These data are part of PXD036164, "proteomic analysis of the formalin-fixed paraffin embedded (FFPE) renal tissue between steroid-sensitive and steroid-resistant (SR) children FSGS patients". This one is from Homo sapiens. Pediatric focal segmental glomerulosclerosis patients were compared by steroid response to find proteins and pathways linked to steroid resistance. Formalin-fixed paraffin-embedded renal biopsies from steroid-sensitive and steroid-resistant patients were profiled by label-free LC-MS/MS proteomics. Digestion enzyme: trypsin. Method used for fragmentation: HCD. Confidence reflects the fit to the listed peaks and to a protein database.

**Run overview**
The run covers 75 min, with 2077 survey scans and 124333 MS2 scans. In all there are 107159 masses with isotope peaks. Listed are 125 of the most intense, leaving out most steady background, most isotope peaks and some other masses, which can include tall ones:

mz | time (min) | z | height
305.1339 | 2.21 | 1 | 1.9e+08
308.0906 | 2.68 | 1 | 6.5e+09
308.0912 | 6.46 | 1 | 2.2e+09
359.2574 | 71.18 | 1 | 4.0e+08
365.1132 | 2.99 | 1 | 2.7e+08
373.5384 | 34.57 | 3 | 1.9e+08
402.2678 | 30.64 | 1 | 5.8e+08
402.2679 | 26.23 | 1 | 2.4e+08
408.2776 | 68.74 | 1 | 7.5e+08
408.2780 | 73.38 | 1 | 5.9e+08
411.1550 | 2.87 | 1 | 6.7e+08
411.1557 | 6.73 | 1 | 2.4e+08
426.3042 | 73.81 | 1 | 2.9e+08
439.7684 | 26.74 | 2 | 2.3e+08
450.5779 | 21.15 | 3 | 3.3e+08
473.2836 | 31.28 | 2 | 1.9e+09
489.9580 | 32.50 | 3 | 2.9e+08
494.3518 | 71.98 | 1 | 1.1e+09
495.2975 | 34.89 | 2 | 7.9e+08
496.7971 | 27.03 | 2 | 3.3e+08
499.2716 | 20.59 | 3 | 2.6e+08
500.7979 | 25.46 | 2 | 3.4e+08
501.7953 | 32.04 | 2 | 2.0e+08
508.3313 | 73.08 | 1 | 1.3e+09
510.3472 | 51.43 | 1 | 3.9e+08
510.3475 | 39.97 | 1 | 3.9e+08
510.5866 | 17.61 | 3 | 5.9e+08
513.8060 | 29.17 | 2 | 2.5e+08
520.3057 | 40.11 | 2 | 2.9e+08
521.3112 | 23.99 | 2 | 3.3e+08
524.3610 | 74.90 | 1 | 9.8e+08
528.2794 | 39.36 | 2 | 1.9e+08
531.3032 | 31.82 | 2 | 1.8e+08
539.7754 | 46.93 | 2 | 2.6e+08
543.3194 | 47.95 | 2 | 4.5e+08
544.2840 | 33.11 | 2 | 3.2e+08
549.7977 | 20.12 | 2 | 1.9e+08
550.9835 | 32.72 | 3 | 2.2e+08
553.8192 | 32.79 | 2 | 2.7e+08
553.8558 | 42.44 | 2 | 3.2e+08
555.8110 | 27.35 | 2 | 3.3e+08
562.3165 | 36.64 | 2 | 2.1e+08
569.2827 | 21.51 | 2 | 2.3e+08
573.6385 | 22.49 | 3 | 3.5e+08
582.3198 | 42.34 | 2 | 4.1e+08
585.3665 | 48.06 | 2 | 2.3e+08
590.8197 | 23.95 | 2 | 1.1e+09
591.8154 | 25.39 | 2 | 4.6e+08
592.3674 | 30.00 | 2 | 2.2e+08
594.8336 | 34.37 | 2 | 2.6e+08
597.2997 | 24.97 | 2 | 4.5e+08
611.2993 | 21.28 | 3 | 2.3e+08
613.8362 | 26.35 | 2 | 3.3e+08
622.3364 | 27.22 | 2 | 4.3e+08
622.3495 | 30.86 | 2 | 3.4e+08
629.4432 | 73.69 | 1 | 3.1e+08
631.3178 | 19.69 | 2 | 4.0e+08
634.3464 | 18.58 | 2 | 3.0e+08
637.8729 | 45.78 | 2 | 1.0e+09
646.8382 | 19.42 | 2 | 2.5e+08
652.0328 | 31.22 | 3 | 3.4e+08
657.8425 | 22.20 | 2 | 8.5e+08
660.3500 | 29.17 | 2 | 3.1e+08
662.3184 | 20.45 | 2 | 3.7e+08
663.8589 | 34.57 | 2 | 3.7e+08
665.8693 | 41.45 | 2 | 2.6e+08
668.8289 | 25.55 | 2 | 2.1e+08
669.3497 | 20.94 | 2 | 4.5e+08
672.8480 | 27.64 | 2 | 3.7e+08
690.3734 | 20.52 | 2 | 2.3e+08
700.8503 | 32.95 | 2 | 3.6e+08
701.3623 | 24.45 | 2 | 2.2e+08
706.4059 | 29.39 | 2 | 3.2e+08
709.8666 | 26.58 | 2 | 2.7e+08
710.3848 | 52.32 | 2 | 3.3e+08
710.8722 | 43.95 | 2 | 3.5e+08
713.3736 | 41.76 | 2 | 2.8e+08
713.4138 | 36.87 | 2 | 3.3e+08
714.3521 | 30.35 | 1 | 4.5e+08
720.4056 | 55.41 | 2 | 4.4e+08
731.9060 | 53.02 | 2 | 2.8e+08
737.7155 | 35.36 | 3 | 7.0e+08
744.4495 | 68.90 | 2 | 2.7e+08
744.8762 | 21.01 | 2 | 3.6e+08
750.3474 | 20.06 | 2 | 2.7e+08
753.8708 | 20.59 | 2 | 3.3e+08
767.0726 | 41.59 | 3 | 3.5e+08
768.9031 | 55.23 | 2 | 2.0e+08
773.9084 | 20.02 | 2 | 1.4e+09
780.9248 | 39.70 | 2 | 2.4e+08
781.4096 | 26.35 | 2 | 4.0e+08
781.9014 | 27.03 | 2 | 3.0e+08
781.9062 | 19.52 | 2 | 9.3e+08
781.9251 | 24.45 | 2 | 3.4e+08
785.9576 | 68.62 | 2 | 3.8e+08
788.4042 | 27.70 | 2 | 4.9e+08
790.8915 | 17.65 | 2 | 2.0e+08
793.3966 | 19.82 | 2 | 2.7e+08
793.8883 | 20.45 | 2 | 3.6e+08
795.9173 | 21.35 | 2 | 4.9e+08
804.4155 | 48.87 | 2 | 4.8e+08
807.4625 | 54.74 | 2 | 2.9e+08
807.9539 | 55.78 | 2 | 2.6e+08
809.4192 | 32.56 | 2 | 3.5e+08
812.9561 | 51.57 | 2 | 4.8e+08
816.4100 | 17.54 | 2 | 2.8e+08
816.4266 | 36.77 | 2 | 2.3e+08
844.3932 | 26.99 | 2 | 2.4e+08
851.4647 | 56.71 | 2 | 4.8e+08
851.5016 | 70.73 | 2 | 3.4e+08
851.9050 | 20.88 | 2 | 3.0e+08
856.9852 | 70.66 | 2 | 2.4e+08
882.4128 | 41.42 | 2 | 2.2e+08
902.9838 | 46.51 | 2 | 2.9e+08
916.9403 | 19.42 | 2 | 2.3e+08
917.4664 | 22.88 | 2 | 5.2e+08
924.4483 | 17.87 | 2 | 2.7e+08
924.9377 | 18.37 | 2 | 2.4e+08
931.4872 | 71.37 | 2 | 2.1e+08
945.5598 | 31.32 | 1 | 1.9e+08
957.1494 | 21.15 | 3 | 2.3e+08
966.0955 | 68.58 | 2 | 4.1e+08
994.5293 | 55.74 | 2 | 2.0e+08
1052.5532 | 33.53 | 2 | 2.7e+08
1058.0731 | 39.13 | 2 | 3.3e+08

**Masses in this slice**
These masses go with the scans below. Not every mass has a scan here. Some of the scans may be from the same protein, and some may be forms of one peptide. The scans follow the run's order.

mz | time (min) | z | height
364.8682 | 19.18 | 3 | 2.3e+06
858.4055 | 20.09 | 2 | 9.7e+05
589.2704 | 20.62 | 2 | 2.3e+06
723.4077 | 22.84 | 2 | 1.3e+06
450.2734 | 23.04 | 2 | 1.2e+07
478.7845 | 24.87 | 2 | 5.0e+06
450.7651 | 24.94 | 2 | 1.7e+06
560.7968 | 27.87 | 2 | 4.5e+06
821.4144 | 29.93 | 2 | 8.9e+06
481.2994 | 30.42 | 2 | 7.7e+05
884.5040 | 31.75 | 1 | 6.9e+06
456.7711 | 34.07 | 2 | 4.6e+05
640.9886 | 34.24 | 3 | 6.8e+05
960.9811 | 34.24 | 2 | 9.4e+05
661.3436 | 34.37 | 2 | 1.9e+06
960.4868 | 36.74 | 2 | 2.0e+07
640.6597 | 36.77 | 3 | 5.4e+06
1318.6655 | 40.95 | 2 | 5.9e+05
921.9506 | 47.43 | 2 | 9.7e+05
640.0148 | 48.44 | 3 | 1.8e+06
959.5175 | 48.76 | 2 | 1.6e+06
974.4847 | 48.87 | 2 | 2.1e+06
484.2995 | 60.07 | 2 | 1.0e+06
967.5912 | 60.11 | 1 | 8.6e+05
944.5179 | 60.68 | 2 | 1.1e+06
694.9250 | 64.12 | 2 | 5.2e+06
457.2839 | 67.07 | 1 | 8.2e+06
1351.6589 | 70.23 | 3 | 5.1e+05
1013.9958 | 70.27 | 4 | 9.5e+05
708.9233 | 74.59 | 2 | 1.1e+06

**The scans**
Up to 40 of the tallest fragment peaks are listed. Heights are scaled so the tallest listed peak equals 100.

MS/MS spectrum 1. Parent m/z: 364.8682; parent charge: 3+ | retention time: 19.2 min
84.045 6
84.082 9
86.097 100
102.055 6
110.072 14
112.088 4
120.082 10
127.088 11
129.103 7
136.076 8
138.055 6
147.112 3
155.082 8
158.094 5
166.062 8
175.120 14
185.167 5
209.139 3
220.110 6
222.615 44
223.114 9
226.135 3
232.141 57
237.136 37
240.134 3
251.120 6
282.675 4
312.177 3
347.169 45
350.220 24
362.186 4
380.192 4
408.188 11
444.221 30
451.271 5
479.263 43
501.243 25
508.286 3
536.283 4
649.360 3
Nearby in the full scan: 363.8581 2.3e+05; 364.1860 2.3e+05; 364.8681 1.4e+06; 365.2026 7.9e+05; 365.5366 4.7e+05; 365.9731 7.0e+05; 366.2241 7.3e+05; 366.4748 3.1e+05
Candidates:
#1 VHIEIGPDGR, 99%
What each peak is:
m/z 86.097: Imm-L/I
m/z 232.141: y2
m/z 347.169: y3
m/z 222.615: y4++
m/z 479.263: b4
m/z 237.136: b2
m/z 444.221: y4
m/z 501.243: y5
m/z 350.220: b3
m/z 110.072: Imm-H
m/z 175.120: y1
m/z 127.088: int GP-CO
m/z 155.082: int GP
m/z 102.055: Imm-E
m/z 84.045: Imm-E-H2O
m/z 158.094: y1-NH3
m/z 451.271: a4
m/z 380.192: int HIE
m/z 112.088: Imm-R-NH3
m/z 362.186: int HIE-H2O
m/z 209.139: a2
m/z 240.134: b4++

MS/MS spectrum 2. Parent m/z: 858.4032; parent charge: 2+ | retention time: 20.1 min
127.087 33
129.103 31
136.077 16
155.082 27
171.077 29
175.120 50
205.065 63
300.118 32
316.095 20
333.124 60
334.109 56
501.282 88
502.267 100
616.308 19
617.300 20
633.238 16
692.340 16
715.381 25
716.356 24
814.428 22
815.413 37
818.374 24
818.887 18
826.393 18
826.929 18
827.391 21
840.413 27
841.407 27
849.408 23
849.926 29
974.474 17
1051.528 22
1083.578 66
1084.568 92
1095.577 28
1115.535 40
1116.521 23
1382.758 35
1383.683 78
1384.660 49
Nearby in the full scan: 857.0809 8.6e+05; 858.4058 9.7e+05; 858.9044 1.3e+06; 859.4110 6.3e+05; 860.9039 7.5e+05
Candidates:
#1 M[Oxidation]GQPSDPTAVVDPQ[Deamidated]TR, 55%
#2 something else, 45%
What each peak is:
m/z 502.267: y4
m/z 1084.568: y10
m/z 1383.683: y13
m/z 205.065: b2
m/z 333.124: b3
m/z 175.120: y1
m/z 815.413: y7
m/z 300.118: int PSD
m/z 716.356: y6
m/z 849.408: precursor-H2O++
m/z 617.300: y5
m/z 316.095: b3-NH3
m/z 692.340: y13++

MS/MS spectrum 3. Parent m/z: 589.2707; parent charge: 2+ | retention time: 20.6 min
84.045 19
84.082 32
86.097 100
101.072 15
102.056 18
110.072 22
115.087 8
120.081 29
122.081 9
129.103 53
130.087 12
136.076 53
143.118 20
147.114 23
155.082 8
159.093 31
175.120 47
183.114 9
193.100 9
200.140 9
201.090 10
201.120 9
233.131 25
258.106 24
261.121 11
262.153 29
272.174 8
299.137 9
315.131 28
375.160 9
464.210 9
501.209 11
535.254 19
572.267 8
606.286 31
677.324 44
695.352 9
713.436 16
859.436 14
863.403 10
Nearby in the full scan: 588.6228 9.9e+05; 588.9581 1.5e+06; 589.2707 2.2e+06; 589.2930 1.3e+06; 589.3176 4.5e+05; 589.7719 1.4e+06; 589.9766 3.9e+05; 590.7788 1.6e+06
Candidates:
#1 [Formyl]-TAGGWAAASDSR, 90%
What each peak is:
m/z 175.120: y1
m/z 677.324: y7
m/z 606.286: y6
m/z 159.093: Imm-W
m/z 262.153: y2
m/z 315.131: b4
m/z 258.106: b3
m/z 535.254: y5
m/z 102.056: a1
m/z 501.209: b5
m/z 863.403: y8
m/z 201.090: b2
m/z 464.210: y4

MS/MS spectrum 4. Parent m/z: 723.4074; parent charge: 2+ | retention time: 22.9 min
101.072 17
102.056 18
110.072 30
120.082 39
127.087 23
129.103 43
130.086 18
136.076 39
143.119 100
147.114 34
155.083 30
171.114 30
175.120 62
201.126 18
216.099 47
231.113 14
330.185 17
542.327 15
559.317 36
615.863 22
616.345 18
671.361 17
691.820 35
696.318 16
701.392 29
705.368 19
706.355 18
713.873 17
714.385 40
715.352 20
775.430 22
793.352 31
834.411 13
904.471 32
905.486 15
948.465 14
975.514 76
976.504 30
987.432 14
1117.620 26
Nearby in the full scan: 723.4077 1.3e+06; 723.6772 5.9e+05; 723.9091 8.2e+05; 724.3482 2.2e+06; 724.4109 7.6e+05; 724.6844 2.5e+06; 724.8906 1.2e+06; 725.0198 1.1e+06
Candidates:
#1 TNLK[Methyl]AEAETLVSR, 90%
What each peak is:
m/z 975.514: y9
m/z 175.120: y1
m/z 216.099: b2
m/z 714.385: precursor-H2O++
m/z 559.317: y10++
m/z 904.471: y8
m/z 1117.620: y10
m/z 615.863: y11++
m/z 775.430: y7
m/z 102.056: Imm-E
m/z 671.361: b6
m/z 542.327: b5

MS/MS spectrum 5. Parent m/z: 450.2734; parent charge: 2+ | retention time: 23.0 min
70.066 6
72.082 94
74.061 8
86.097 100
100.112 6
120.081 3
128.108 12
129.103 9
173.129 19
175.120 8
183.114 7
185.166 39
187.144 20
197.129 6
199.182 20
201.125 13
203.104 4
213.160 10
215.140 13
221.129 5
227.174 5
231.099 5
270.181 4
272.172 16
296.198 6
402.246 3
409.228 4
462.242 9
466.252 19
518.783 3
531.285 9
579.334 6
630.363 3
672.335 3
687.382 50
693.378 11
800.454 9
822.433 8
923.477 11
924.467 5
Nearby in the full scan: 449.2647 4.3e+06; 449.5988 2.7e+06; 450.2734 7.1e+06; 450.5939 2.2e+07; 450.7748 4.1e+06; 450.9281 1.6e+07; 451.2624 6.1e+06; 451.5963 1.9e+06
Candidates:
#1 VLGVENLR, 99%
What each peak is:
m/z 86.097: Imm-L/I
m/z 72.082: Imm-V
m/z 687.382: y6
m/z 185.166: a2
m/z 213.160: b2
m/z 800.454: y7
m/z 531.285: y4
m/z 175.120: y1
m/z 270.181: b3
m/z 402.246: y3
m/z 630.363: y5
Likely also present: VTLITENLGHPR, 3+, precursor 450.59. Ions: b2 201.125, y2 272.172, y3 409.228, y4 466.252, y5 579.334, y6 693.378

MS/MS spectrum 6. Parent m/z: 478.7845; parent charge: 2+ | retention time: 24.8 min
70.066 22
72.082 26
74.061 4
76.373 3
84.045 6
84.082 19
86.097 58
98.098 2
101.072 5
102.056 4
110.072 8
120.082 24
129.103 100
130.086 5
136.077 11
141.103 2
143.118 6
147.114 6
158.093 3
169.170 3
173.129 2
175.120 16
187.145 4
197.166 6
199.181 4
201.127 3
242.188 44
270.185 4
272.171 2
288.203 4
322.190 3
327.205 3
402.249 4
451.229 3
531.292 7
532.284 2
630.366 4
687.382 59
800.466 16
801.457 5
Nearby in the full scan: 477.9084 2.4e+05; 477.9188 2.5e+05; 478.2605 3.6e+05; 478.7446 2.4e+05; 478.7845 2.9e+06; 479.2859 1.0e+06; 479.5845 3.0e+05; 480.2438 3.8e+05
Compared with scan 5, the neutral mass is about 57.02 Da heavier. The peaks in common include scan 5's y1, y3, y4, y5, y6 and y7. Shifted by that mass: that scan's b2 to 270.185, b3 to 327.205.
Candidates:
#1 [Carbamidomethyl]-VLGVENLR, 85%
#2 something else, 15%
What each peak is:
m/z 129.103: a1
m/z 687.382: y6
m/z 86.097: Imm-L/I
m/z 242.188: a2
m/z 72.082: Imm-V
m/z 175.120: y1
m/z 800.466: y7
m/z 531.292: y4
m/z 84.045: Imm-E-H2O
m/z 102.056: Imm-E
m/z 288.203: y2
m/z 270.185: b2
m/z 402.249: y3
m/z 630.366: y5
m/z 327.205: b3
m/z 158.093: y1-NH3

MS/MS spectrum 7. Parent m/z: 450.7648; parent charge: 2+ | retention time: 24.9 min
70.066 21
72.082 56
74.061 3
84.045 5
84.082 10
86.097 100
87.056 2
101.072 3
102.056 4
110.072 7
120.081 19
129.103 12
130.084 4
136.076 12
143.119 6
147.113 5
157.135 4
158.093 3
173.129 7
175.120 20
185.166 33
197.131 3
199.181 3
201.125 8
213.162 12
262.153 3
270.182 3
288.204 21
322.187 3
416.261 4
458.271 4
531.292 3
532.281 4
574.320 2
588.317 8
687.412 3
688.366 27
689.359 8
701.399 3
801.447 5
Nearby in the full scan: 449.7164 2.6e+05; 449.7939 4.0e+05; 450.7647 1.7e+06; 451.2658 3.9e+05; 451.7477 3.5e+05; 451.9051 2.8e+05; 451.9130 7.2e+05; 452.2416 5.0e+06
Relative to scan 5, the neutral mass is about 0.98 Da heavier. Shared peaks include scan 5's b2, b3 and y1. Moved by the same mass: scan 5's y4 to 532.281, y6 to 688.366, y7 to 801.447.
Candidates:
#1 VLGVEN[Deamidated]LR, 95%
What each peak is:
m/z 86.097: Imm-L/I
m/z 72.082: Imm-V
m/z 185.166: a2
m/z 688.366: y6
m/z 288.204: y2
m/z 175.120: y1
m/z 213.162: b2
m/z 801.447: y7
m/z 84.045: Imm-E-H2O
m/z 102.056: Imm-E
m/z 532.281: y4
m/z 158.093: y1-NH3
m/z 270.182: b3

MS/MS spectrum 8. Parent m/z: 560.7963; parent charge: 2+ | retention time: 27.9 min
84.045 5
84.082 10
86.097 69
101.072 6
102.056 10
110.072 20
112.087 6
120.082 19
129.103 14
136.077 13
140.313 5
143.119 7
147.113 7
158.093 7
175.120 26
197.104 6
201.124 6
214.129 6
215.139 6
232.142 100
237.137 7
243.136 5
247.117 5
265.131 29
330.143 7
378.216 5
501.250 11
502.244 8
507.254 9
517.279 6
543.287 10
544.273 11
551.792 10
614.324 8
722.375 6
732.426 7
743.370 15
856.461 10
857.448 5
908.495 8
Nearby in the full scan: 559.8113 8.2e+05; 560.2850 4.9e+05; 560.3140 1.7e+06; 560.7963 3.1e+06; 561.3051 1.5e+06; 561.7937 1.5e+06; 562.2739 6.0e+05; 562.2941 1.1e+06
Against scan 1, the neutral mass is about 28.00 Da heavier. Shared peaks include that scan's y1, y2 and y5. Shifted by that mass: scan 1's b2 to 265.131, b3 to 378.216, b4 to 507.254.
Candidates:
#1 [Formyl]-VHIEIGPDGR, 90%
What each peak is:
m/z 232.142: y2
m/z 86.097: Imm-L/I
m/z 265.131: b2
m/z 175.120: y1
m/z 110.072: Imm-H
m/z 743.370: y7
m/z 501.250: y5
m/z 856.461: y8
m/z 102.056: Imm-E
m/z 551.792: precursor-H2O++
m/z 507.254: b4
m/z 614.324: y6
m/z 330.143: y3-NH3
m/z 237.137: a2
m/z 158.093: y1-NH3
m/z 215.139: int IE-CO
m/z 214.129: y2-H2O
m/z 112.087: Imm-R-NH3
m/z 247.117: b2-H2O
m/z 84.045: Imm-E-H2O
m/z 378.216: b3
m/z 243.136: int IE

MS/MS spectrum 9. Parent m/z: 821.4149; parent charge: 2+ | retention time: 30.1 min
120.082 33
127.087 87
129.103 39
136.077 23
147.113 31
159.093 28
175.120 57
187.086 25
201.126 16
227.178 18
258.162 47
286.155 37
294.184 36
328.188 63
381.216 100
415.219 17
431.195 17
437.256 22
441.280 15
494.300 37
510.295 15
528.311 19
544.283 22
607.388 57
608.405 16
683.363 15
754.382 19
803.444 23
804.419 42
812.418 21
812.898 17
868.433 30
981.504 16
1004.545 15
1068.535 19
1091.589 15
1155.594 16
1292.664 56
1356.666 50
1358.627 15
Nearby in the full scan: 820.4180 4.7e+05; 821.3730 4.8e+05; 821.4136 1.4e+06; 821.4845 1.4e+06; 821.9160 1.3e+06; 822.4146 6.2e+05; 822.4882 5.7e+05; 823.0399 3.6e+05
Candidates:
#1 VWGGSSSLNAM[Oxidation]VYVR, 99%
What each peak is:
m/z 175.120: y1
m/z 1292.664: y13-CH4SO
m/z 1356.666: y13
m/z 258.162: a2
m/z 286.155: b2
m/z 868.433: y7
m/z 159.093: Imm-W
m/z 136.077: Imm-Y
m/z 437.256: y3
m/z 754.382: y6
m/z 1068.535: y9
m/z 812.898: precursor-NH3++
m/z 1155.594: y10
m/z 981.504: y8
m/z 1091.589: y10-CH4SO
m/z 683.363: y5

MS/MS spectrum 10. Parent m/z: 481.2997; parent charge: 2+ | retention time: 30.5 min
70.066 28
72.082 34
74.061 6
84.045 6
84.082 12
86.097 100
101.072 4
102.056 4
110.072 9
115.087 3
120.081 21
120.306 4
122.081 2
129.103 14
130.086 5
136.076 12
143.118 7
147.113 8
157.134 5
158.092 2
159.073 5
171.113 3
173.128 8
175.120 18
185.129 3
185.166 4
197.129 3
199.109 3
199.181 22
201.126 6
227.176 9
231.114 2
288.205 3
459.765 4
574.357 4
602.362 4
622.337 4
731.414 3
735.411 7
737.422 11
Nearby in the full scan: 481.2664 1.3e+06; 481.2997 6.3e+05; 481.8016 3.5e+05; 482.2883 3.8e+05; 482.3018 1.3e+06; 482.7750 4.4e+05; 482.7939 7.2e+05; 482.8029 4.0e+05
Candidates:
#1 LLLNYAVR, 90%
What each peak is:
m/z 86.097: Imm-L/I
m/z 72.082: Imm-V
m/z 199.181: a2
m/z 175.120: y1
m/z 136.076: Imm-Y
m/z 227.176: b2
m/z 143.118: int AV-CO
m/z 735.411: y6
m/z 622.337: y5
m/z 171.113: int AV
m/z 158.092: y1-NH3

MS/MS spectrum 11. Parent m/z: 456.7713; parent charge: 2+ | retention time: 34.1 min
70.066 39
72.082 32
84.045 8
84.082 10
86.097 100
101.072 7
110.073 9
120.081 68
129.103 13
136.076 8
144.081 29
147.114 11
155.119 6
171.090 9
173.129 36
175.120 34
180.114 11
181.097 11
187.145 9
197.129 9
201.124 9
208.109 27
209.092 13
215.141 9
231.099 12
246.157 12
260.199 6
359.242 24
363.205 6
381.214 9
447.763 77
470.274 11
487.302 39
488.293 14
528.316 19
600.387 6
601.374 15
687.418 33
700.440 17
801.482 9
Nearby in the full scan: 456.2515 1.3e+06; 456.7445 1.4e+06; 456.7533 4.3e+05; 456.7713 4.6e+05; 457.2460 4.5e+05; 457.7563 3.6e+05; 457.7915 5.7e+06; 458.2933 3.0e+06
Candidates:
#1 QPSIQLAR, 99%
What each peak is:
m/z 86.097: Imm-L/I
m/z 447.763: precursor-H2O++
m/z 70.066: Imm-P
m/z 487.302: y4
m/z 173.129: int SI-CO
m/z 175.120: y1
m/z 687.418: y6
m/z 208.109: b2-H2O
m/z 359.242: y3
m/z 209.092: b2-NH3
m/z 246.157: y2
m/z 470.274: y4-NH3
m/z 201.124: int SI
m/z 84.045: Imm-Q-NH3
m/z 101.072: a1
m/z 600.387: y5

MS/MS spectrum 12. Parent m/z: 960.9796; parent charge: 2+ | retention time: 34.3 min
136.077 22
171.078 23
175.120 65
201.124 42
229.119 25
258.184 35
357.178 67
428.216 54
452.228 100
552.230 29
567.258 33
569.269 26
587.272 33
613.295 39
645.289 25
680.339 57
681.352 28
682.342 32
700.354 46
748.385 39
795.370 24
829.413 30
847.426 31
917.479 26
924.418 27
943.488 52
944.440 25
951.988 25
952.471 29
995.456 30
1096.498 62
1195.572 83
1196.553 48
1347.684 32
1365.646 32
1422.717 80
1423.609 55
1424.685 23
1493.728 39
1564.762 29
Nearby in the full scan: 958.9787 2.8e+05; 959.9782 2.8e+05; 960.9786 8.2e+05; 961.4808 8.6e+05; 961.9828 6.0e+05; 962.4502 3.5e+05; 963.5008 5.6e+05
Candidates:
#1 DIQAAGGIVTAEDLN[Deamidated]NYR, 98%
What each peak is:
m/z 452.228: y3
m/z 1195.572: y10
m/z 357.178: b3
m/z 175.120: y1
m/z 1096.498: y9
m/z 680.339: y5
m/z 428.216: b4
m/z 201.124: a2
m/z 1493.728: y14
m/z 613.295: b7
m/z 567.258: y4
m/z 995.456: y8
m/z 1564.762: y15
m/z 952.471: precursor-NH3++
m/z 924.418: y7
m/z 229.119: b2
m/z 795.370: y6
m/z 136.077: Imm-Y

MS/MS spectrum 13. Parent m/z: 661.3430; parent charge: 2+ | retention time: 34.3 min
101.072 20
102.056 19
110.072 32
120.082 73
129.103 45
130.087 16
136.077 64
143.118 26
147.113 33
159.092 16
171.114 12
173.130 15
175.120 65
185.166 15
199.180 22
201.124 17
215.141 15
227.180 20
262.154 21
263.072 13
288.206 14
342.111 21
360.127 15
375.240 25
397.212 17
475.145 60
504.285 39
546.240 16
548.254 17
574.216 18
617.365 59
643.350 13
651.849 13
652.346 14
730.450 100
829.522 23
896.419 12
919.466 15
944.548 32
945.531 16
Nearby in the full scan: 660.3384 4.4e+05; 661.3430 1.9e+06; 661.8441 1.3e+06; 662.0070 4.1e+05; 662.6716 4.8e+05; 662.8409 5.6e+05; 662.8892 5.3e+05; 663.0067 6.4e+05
Candidates:
#1 ETM[Oxidation]DVLLEISR, 99%
What each peak is:
m/z 730.450: y6
m/z 175.120: y1
m/z 475.145: b4-H2O
m/z 617.365: y5
m/z 504.285: y4
m/z 944.548: y8
m/z 375.240: y3
m/z 829.522: y7
m/z 262.154: y2
m/z 102.056: a1
m/z 574.216: b5-H2O
m/z 201.124: int IS
m/z 360.127: b3-H2O
m/z 173.130: int IS-CO
m/z 652.346: precursor-H2O++
m/z 263.072: int M[Oxidation]D

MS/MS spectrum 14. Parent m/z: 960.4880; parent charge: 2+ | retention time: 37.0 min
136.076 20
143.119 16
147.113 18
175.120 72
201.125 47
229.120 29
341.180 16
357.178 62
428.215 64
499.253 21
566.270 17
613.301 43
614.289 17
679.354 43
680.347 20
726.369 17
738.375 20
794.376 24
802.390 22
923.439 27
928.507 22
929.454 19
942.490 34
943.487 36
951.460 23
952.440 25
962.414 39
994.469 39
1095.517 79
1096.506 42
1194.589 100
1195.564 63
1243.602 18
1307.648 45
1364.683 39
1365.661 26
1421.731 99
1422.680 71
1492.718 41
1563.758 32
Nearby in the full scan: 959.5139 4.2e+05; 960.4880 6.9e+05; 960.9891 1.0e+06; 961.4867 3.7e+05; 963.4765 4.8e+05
Relative to scan 12, the neutral mass is about 0.98 Da lighter. Recurring here: scan 12's b2, b3, b4, b7 and y1. Moved by the same mass: that scan's y4 to 566.270, y5 to 679.354, y6 to 794.376, y7 to 923.439, y8 to 994.469.
Candidates:
#1 DIQAAGGIVTAEDLNNYR, 99%
What each peak is:
m/z 1194.589: y10
m/z 1095.517: y9
m/z 175.120: y1
m/z 428.215: b4
m/z 357.178: b3
m/z 201.125: a2
m/z 1307.648: y11
m/z 613.301: b7
m/z 679.354: y5
m/z 1492.718: y14
m/z 994.469: y8
m/z 1364.683: y12
m/z 1563.758: y15
m/z 229.120: b2
m/z 923.439: y7
m/z 794.376: y6
m/z 951.460: precursor-H2O++
m/z 499.253: b5
m/z 136.076: Imm-Y
m/z 726.369: b8
m/z 566.270: y4

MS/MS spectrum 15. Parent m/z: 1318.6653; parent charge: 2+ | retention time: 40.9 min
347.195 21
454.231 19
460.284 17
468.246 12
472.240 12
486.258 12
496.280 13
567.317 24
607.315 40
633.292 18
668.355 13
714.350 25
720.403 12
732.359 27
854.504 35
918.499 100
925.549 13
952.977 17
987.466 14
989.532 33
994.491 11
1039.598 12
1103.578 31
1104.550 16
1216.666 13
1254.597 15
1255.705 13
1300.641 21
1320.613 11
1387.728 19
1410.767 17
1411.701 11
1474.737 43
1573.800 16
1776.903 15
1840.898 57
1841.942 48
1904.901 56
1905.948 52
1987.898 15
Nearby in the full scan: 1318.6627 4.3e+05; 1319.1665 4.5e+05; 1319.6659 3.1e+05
Candidates:
#1 VVDASIM[Dioxidation]PSMVSGNLNAPTIM[Oxidation]IAEK, 45%
#2 VVDASIMPSM[Dioxidation]VSGNLNAPTIM[Oxidation]IAEK, 40%
What each peak is (first sequence):
m/z 918.499: y8
m/z 1474.737: y14
m/z 607.315: y5
m/z 854.504: y8-CH4SO
m/z 989.532: y9
m/z 1103.578: y10
m/z 567.317: b6-H2O
m/z 347.195: y3
m/z 454.231: b5-H2O
m/z 1387.728: y13
m/z 1410.767: y14-CH4SO
m/z 460.284: y4
m/z 1573.800: y15
m/z 1216.666: y11
m/z 472.240: b5
m/z 720.403: y6

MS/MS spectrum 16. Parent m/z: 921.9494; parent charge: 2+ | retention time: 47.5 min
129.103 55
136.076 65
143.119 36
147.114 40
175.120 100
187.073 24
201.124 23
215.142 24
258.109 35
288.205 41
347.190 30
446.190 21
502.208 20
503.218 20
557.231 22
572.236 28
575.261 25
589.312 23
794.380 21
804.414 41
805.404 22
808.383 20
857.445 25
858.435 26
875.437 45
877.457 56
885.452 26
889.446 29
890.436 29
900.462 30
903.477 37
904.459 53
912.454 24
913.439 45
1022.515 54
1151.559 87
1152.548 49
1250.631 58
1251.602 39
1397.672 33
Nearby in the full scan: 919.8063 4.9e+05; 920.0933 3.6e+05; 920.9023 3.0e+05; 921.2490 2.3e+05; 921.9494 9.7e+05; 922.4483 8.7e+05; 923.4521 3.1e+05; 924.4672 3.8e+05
Candidates:
#1 STGEAFVQ[Deamidated]FASQEIAEK, 99%
What each peak is:
m/z 1151.559: y10
m/z 1250.631: y11
m/z 129.103: y1-H2O
m/z 1022.515: y9
m/z 875.437: y8
m/z 913.439: precursor-NH3++
m/z 804.414: y7
m/z 147.114: y1
m/z 258.109: int GEA
m/z 1397.672: y12
m/z 347.190: y3
m/z 858.435: y8-NH3
m/z 857.445: y8-H2O
m/z 589.312: y5
m/z 446.190: b5

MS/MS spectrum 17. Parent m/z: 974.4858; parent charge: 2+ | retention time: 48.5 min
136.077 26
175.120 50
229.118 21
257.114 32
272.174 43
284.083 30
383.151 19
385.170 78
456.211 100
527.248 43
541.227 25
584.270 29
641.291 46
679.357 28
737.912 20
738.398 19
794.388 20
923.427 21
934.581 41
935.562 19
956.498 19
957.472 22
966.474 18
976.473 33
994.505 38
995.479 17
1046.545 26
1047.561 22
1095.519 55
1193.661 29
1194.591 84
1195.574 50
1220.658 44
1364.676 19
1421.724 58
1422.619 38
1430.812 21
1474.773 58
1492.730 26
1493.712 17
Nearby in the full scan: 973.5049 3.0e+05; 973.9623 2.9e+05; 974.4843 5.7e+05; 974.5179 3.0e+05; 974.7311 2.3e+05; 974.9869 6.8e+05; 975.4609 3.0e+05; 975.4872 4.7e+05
Compared with scan 14, this peptide measures about 28.00 Da heavier. Shared peaks include that scan's y1, y5, y6, y7, y9, y10, y12 and y14. Moved by the same mass: that scan's b2 to 257.114, b3 to 385.170, b4 to 456.211, b5 to 527.248, b7 to 641.291.
Candidates:
#1 [Formyl]-DIQAAGGIVTAEDLNNYR, 90%
What each peak is:
m/z 456.211: b4
m/z 1194.591: y10
m/z 385.170: b3
m/z 1421.724: y13
m/z 1095.519: y9
m/z 175.120: y1
m/z 641.291: b7
m/z 527.248: b5
m/z 257.114: b2
m/z 584.270: b6
m/z 679.357: y5
m/z 1492.730: y14
m/z 136.077: Imm-Y
m/z 229.118: a2
m/z 923.427: y7
m/z 794.388: y6
m/z 1364.676: y12

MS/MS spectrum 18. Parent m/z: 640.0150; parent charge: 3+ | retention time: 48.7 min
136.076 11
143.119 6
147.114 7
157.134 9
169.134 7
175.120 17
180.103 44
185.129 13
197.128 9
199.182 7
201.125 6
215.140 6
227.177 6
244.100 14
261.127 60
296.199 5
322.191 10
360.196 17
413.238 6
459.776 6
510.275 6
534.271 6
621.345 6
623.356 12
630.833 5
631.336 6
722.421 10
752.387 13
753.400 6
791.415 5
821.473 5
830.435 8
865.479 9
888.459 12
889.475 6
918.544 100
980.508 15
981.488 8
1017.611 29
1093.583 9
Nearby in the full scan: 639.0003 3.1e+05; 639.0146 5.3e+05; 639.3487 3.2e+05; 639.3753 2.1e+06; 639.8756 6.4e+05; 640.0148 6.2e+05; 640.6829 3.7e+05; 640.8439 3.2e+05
Candidates:
#1 VVVM[Oxidation]VGAGISTPSGIPDFR, 90%
What each peak is:
m/z 175.120: y1
m/z 888.459: y8
m/z 322.191: y2
m/z 534.271: y4
m/z 791.415: y7
Likely also present: LALDIEIATYR, 2+, precursor 639.36. Ions: b2 185.129, y4 510.275, y5 623.356, y7 865.479, y8 980.508

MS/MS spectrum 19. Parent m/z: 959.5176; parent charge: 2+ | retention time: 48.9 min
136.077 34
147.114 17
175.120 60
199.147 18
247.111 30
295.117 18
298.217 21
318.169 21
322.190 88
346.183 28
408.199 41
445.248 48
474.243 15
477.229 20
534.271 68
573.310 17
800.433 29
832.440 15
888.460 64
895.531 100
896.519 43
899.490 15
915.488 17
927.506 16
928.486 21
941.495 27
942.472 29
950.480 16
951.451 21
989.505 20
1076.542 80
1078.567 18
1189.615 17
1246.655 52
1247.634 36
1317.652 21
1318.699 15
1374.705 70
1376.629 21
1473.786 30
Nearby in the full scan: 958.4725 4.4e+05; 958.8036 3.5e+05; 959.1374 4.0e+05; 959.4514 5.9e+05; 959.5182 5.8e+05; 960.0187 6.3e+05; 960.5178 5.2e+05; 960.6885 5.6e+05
The same neutral mass as scan 18, in a different charge state and at about the same time. The peaks in common include that scan's y1, y2, y4 and y8.
Candidates:
#1 VVVM[Oxidation]VGAGISTPSGIPDFR, 99%
What each peak is:
m/z 322.190: y2
m/z 1076.542: y10
m/z 1374.705: y14
m/z 534.271: y4
m/z 888.460: y8
m/z 175.120: y1
m/z 1246.655: y12
m/z 445.248: b4
m/z 1473.786: y15
m/z 247.111: int VM[Oxidation]
m/z 346.183: int VVM[Oxidation]
m/z 298.217: b3
m/z 989.505: y9
m/z 199.147: b2
m/z 1189.615: y11

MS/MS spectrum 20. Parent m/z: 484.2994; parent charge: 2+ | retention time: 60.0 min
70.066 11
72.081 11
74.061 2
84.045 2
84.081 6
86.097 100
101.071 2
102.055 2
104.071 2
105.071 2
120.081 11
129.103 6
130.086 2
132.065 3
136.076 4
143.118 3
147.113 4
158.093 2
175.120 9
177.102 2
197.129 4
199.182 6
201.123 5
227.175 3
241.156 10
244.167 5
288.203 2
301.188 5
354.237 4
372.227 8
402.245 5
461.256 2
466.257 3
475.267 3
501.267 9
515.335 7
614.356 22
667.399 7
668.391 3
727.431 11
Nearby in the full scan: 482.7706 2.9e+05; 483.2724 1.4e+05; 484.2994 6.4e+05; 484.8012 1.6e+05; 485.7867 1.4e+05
Candidates:
#1 [Formyl]-VLLLEAGPK, 85%
#2 something else, 15%
What each peak is:
m/z 86.097: Imm-L/I
m/z 614.356: y6
m/z 70.066: Imm-P
m/z 72.081: Imm-V
m/z 727.431: y7
m/z 241.156: b2
m/z 501.267: y5
m/z 372.227: y4
m/z 667.399: b6
m/z 129.103: y1-H2O
m/z 84.081: Imm-K-NH3
m/z 199.182: int LL-CO
m/z 301.188: y3
m/z 244.167: y2
m/z 354.237: b3
m/z 147.113: y1
m/z 227.175: int LL
m/z 84.045: Imm-E-H2O
m/z 102.055: Imm-E
m/z 130.086: y1-NH3

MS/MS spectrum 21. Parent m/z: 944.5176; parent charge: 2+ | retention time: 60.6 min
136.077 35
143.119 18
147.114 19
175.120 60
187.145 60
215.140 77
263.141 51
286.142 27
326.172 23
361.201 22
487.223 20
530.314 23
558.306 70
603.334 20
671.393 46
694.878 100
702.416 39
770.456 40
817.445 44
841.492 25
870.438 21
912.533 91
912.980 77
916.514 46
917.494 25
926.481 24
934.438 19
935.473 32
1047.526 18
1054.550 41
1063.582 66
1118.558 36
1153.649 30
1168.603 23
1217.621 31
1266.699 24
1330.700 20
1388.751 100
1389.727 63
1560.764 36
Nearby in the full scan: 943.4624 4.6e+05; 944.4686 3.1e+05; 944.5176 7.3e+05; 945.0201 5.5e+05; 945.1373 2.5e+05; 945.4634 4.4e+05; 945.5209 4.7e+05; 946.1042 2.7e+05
Candidates:
#1 TLLGDPK[Succinyl]FVDVTEVVR, 90%
What each peak is:
m/z 1388.751: y11
m/z 694.878: y11++
m/z 215.140: b2
m/z 1063.582: y9
m/z 187.145: a2
m/z 175.120: y1
m/z 916.514: y8
m/z 817.445: y7
m/z 1054.550: b9-NH3
m/z 702.416: y6
m/z 286.142: int LGD
m/z 326.172: int PK[Succinyl]
m/z 1168.603: b10-H2O

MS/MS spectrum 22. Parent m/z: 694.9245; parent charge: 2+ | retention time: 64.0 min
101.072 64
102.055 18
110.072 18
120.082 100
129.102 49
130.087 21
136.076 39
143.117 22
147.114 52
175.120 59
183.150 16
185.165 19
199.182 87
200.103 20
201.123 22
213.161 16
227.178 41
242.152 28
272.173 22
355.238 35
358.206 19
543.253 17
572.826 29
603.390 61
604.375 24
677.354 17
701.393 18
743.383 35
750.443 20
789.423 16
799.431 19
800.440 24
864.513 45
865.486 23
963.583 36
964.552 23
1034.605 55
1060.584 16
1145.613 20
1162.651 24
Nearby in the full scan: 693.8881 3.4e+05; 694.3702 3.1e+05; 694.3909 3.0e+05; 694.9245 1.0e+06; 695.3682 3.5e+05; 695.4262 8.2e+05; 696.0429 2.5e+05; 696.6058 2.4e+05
Candidates:
#1 ILQAVNFPFLVK, 99%
What each peak is:
m/z 120.082: Imm-F
m/z 199.182: a2
m/z 101.072: Imm-Q
m/z 603.390: y5
m/z 1034.605: y9
m/z 147.114: y1
m/z 129.102: y1-H2O
m/z 864.513: y7
m/z 227.178: b2
m/z 963.583: y8
m/z 355.238: b3
m/z 242.152: int LQ
m/z 1162.651: y10
m/z 865.486: b8-H2O
m/z 130.087: y1-NH3
m/z 1145.613: y10-NH3
m/z 750.443: y6
m/z 200.103: int QA
m/z 185.165: int LV-CO
m/z 213.161: int LV

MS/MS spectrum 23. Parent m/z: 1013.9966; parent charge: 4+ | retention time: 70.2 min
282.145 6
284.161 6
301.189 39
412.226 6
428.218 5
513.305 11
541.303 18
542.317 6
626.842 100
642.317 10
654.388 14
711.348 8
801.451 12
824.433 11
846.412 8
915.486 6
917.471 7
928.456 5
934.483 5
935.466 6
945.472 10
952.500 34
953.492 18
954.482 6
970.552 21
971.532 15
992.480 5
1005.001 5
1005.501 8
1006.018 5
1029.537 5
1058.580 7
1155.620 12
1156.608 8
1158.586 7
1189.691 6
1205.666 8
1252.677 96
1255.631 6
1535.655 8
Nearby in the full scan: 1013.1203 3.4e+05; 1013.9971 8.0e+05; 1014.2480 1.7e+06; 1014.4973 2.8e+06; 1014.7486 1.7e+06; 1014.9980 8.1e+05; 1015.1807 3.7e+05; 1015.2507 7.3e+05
Candidates:
#1 SPVSGILFNNEM[Oxidation]DDFSSPSITNEFGVPPSPANFIQPGK, 90%
What each peak is:
m/z 626.842: y12++
m/z 1252.677: y12
m/z 301.189: y3
m/z 541.303: b6
m/z 971.532: y9
m/z 654.388: b7
m/z 1155.620: y11
m/z 801.451: b8
m/z 513.305: a6
m/z 642.317: int PSITNE
m/z 1535.655: b14
m/z 1158.586: b11
m/z 1058.580: y10
m/z 915.486: b9
m/z 282.145: int PPS
m/z 412.226: y4-NH3
m/z 284.161: b3
m/z 428.218: b5
m/z 1029.537: b10

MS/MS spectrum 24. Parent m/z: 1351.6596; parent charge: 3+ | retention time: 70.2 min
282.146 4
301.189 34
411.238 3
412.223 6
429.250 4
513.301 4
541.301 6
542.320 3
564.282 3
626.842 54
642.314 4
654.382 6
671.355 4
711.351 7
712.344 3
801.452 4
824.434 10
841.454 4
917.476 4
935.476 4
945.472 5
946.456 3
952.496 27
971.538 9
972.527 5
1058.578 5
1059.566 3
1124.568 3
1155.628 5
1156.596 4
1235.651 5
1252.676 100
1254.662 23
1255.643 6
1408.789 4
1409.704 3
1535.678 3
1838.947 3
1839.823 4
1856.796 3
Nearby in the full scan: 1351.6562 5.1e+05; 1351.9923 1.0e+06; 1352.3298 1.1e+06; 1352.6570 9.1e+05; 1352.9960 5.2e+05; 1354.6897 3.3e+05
Same neutral mass as scan 23, in a different charge state and at about the same time. Recurring here: that scan's b8, b14, y3, y9, y10, y11, y12 and y12++.
Candidates:
#1 SPVSGILFNNEM[Oxidation]DDFSSPSITNEFGVPPSPANFIQPGK, 90%
What each peak is:
m/z 1252.676: y12
m/z 626.842: y12++
m/z 301.189: y3
m/z 971.538: y9
m/z 412.223: y4-NH3
m/z 654.382: b7
m/z 541.301: b6
m/z 1058.578: y10
m/z 1155.628: y11
m/z 1235.651: y12-NH3
m/z 642.314: int PSITNE
m/z 671.355: int PANFIQ
m/z 1408.789: y14
m/z 282.146: int PPS
m/z 429.250: y4
m/z 801.452: b8
m/z 411.238: y4-H2O
m/z 1856.796: b17
m/z 564.282: int PPSPAN
m/z 542.320: y5
m/z 1535.678: b14

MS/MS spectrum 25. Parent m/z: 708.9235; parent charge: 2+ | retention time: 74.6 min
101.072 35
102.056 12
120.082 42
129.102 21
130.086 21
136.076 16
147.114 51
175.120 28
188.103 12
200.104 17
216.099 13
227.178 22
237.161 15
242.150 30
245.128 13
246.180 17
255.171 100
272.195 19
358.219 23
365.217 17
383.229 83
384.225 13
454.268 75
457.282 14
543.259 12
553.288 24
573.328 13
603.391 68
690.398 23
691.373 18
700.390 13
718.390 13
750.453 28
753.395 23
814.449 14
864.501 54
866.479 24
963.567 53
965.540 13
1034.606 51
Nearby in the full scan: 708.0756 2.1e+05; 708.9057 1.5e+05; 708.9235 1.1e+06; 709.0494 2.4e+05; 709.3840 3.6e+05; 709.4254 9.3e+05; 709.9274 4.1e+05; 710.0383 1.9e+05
Relative to scan 22, this peptide measures about 28.00 Da heavier. Recurring here: scan 22's y1, y5, y6, y7, y8 and y9. Shifted by that mass: scan 22's b2 to 255.171, b3 to 383.229.
Candidates:
#1 [Formyl]-ILQAVNFPFLVK, 90%
What each peak is:
m/z 255.171: b2
m/z 383.229: b3
m/z 454.268: b4
m/z 603.391: y5
m/z 864.501: y7
m/z 963.567: y8
m/z 1034.606: y9
m/z 147.114: y1
m/z 120.082: Imm-F
m/z 101.072: Imm-Q
m/z 242.150: int LQ
m/z 750.453: y6
m/z 227.178: a2
m/z 129.102: y1-H2O
m/z 130.086: y1-NH3
m/z 200.104: int QA
m/z 365.217: b3-H2O
m/z 246.180: y2
m/z 237.161: b2-H2O
m/z 814.449: b7
m/z 457.282: int PFLV
m/z 245.128: int FP
m/z 573.328: y10-NH3++

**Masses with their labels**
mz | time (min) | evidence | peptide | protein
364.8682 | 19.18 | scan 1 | VHIEIGPDGR | HNRNPH1 (or a close relative)
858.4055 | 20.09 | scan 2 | M[Oxidation]GQPSDPTAVVDPQ[Deamidated]TR (uncertain) | CHDH, if the peptide is right
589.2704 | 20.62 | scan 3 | [Formyl]-TAGGWAAASDSR | GGT1 (or a close relative)
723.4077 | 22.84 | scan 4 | TNLK[Methyl]AEAETLVSR | CHDH
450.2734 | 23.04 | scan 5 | VLGVENLR | CHDH
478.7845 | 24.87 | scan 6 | [Carbamidomethyl]-VLGVENLR | CHDH
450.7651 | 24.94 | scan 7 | VLGVEN[Deamidated]LR | CHDH
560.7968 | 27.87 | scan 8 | [Formyl]-VHIEIGPDGR | HNRNPH1 (or a close relative)
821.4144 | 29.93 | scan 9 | VWGGSSSLNAM[Oxidation]VYVR | CHDH
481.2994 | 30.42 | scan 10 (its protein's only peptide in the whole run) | LLLNYAVR | CLP1 (rests on one peptide)
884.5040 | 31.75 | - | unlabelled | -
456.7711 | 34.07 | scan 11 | QPSIQLAR | GGT1 (or a close relative)
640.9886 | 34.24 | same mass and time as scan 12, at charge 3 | DIQAAGGIVTAEDLN[Deamidated]NYR | GGT1 (or a close relative)
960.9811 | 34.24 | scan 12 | DIQAAGGIVTAEDLN[Deamidated]NYR | GGT1 (or a close relative)
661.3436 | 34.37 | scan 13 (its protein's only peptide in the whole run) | ETM[Oxidation]DVLLEISR | MZT1 (rests on one peptide)
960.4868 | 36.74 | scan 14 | DIQAAGGIVTAEDLNNYR | GGT1 (or a close relative)
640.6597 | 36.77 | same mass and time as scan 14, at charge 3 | DIQAAGGIVTAEDLNNYR | GGT1 (or a close relative)
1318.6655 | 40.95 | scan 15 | VVDASIM[Dioxidation]PSMVSGNLNAPTIM[Oxidation]IAEK (site uncertain) | CHDH
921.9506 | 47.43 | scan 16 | STGEAFVQ[Deamidated]FASQEIAEK | HNRNPH1 (or a close relative)
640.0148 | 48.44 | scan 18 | VVVM[Oxidation]VGAGISTPSGIPDFR | SIRT3
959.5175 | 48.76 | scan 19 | VVVM[Oxidation]VGAGISTPSGIPDFR | SIRT3
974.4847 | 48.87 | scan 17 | [Formyl]-DIQAAGGIVTAEDLNNYR | GGT1 (or a close relative)
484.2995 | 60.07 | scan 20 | [Formyl]-VLLLEAGPK | CHDH
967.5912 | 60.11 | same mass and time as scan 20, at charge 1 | [Formyl]-VLLLEAGPK | CHDH
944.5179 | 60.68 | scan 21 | TLLGDPK[Succinyl]FVDVTEVVR | GGT1 (or a close relative)
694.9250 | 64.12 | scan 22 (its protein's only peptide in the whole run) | ILQAVNFPFLVK | PRKACA (rests on one peptide)
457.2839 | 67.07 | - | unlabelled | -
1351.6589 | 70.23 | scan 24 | SPVSGILFNNEM[Oxidation]DDFSSPSITNEFGVPPSPANFIQPGK | GGT1
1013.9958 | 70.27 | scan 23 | SPVSGILFNNEM[Oxidation]DDFSSPSITNEFGVPPSPANFIQPGK | GGT1
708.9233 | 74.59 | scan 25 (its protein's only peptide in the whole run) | [Formyl]-ILQAVNFPFLVK | PRKACA (rests on one peptide)

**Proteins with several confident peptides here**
- Scans 1, 8 and 16: 2 peptides of Heterogeneous nuclear ribonucleoprotein H (HNRNPH1, P31943). These scans cover residues 151-167 and 317-326 of its 449 residues. Each could also come from a close relative.
- Scans 3, 11, 12, 14, 17, 21, 23 and 24: 5 peptides of Glutathione hydrolase 1 proenzyme (GGT1, P19440). These scans cover residues 158-165, 240-257, 328-343, 410-447 and 550-561 of its 569 residues. 4 of the peptides could also come from a close relative.
- Scans 4, 5, 6, 7, 9, 15 and 20: 5 peptides of Choline dehydrogenase, mitochondrial (CHDH, Q8NE62). These scans cover residues 67-75, 127-141, 252-264 and 534-566 of its 594 residues. Scan 2 may belong here too.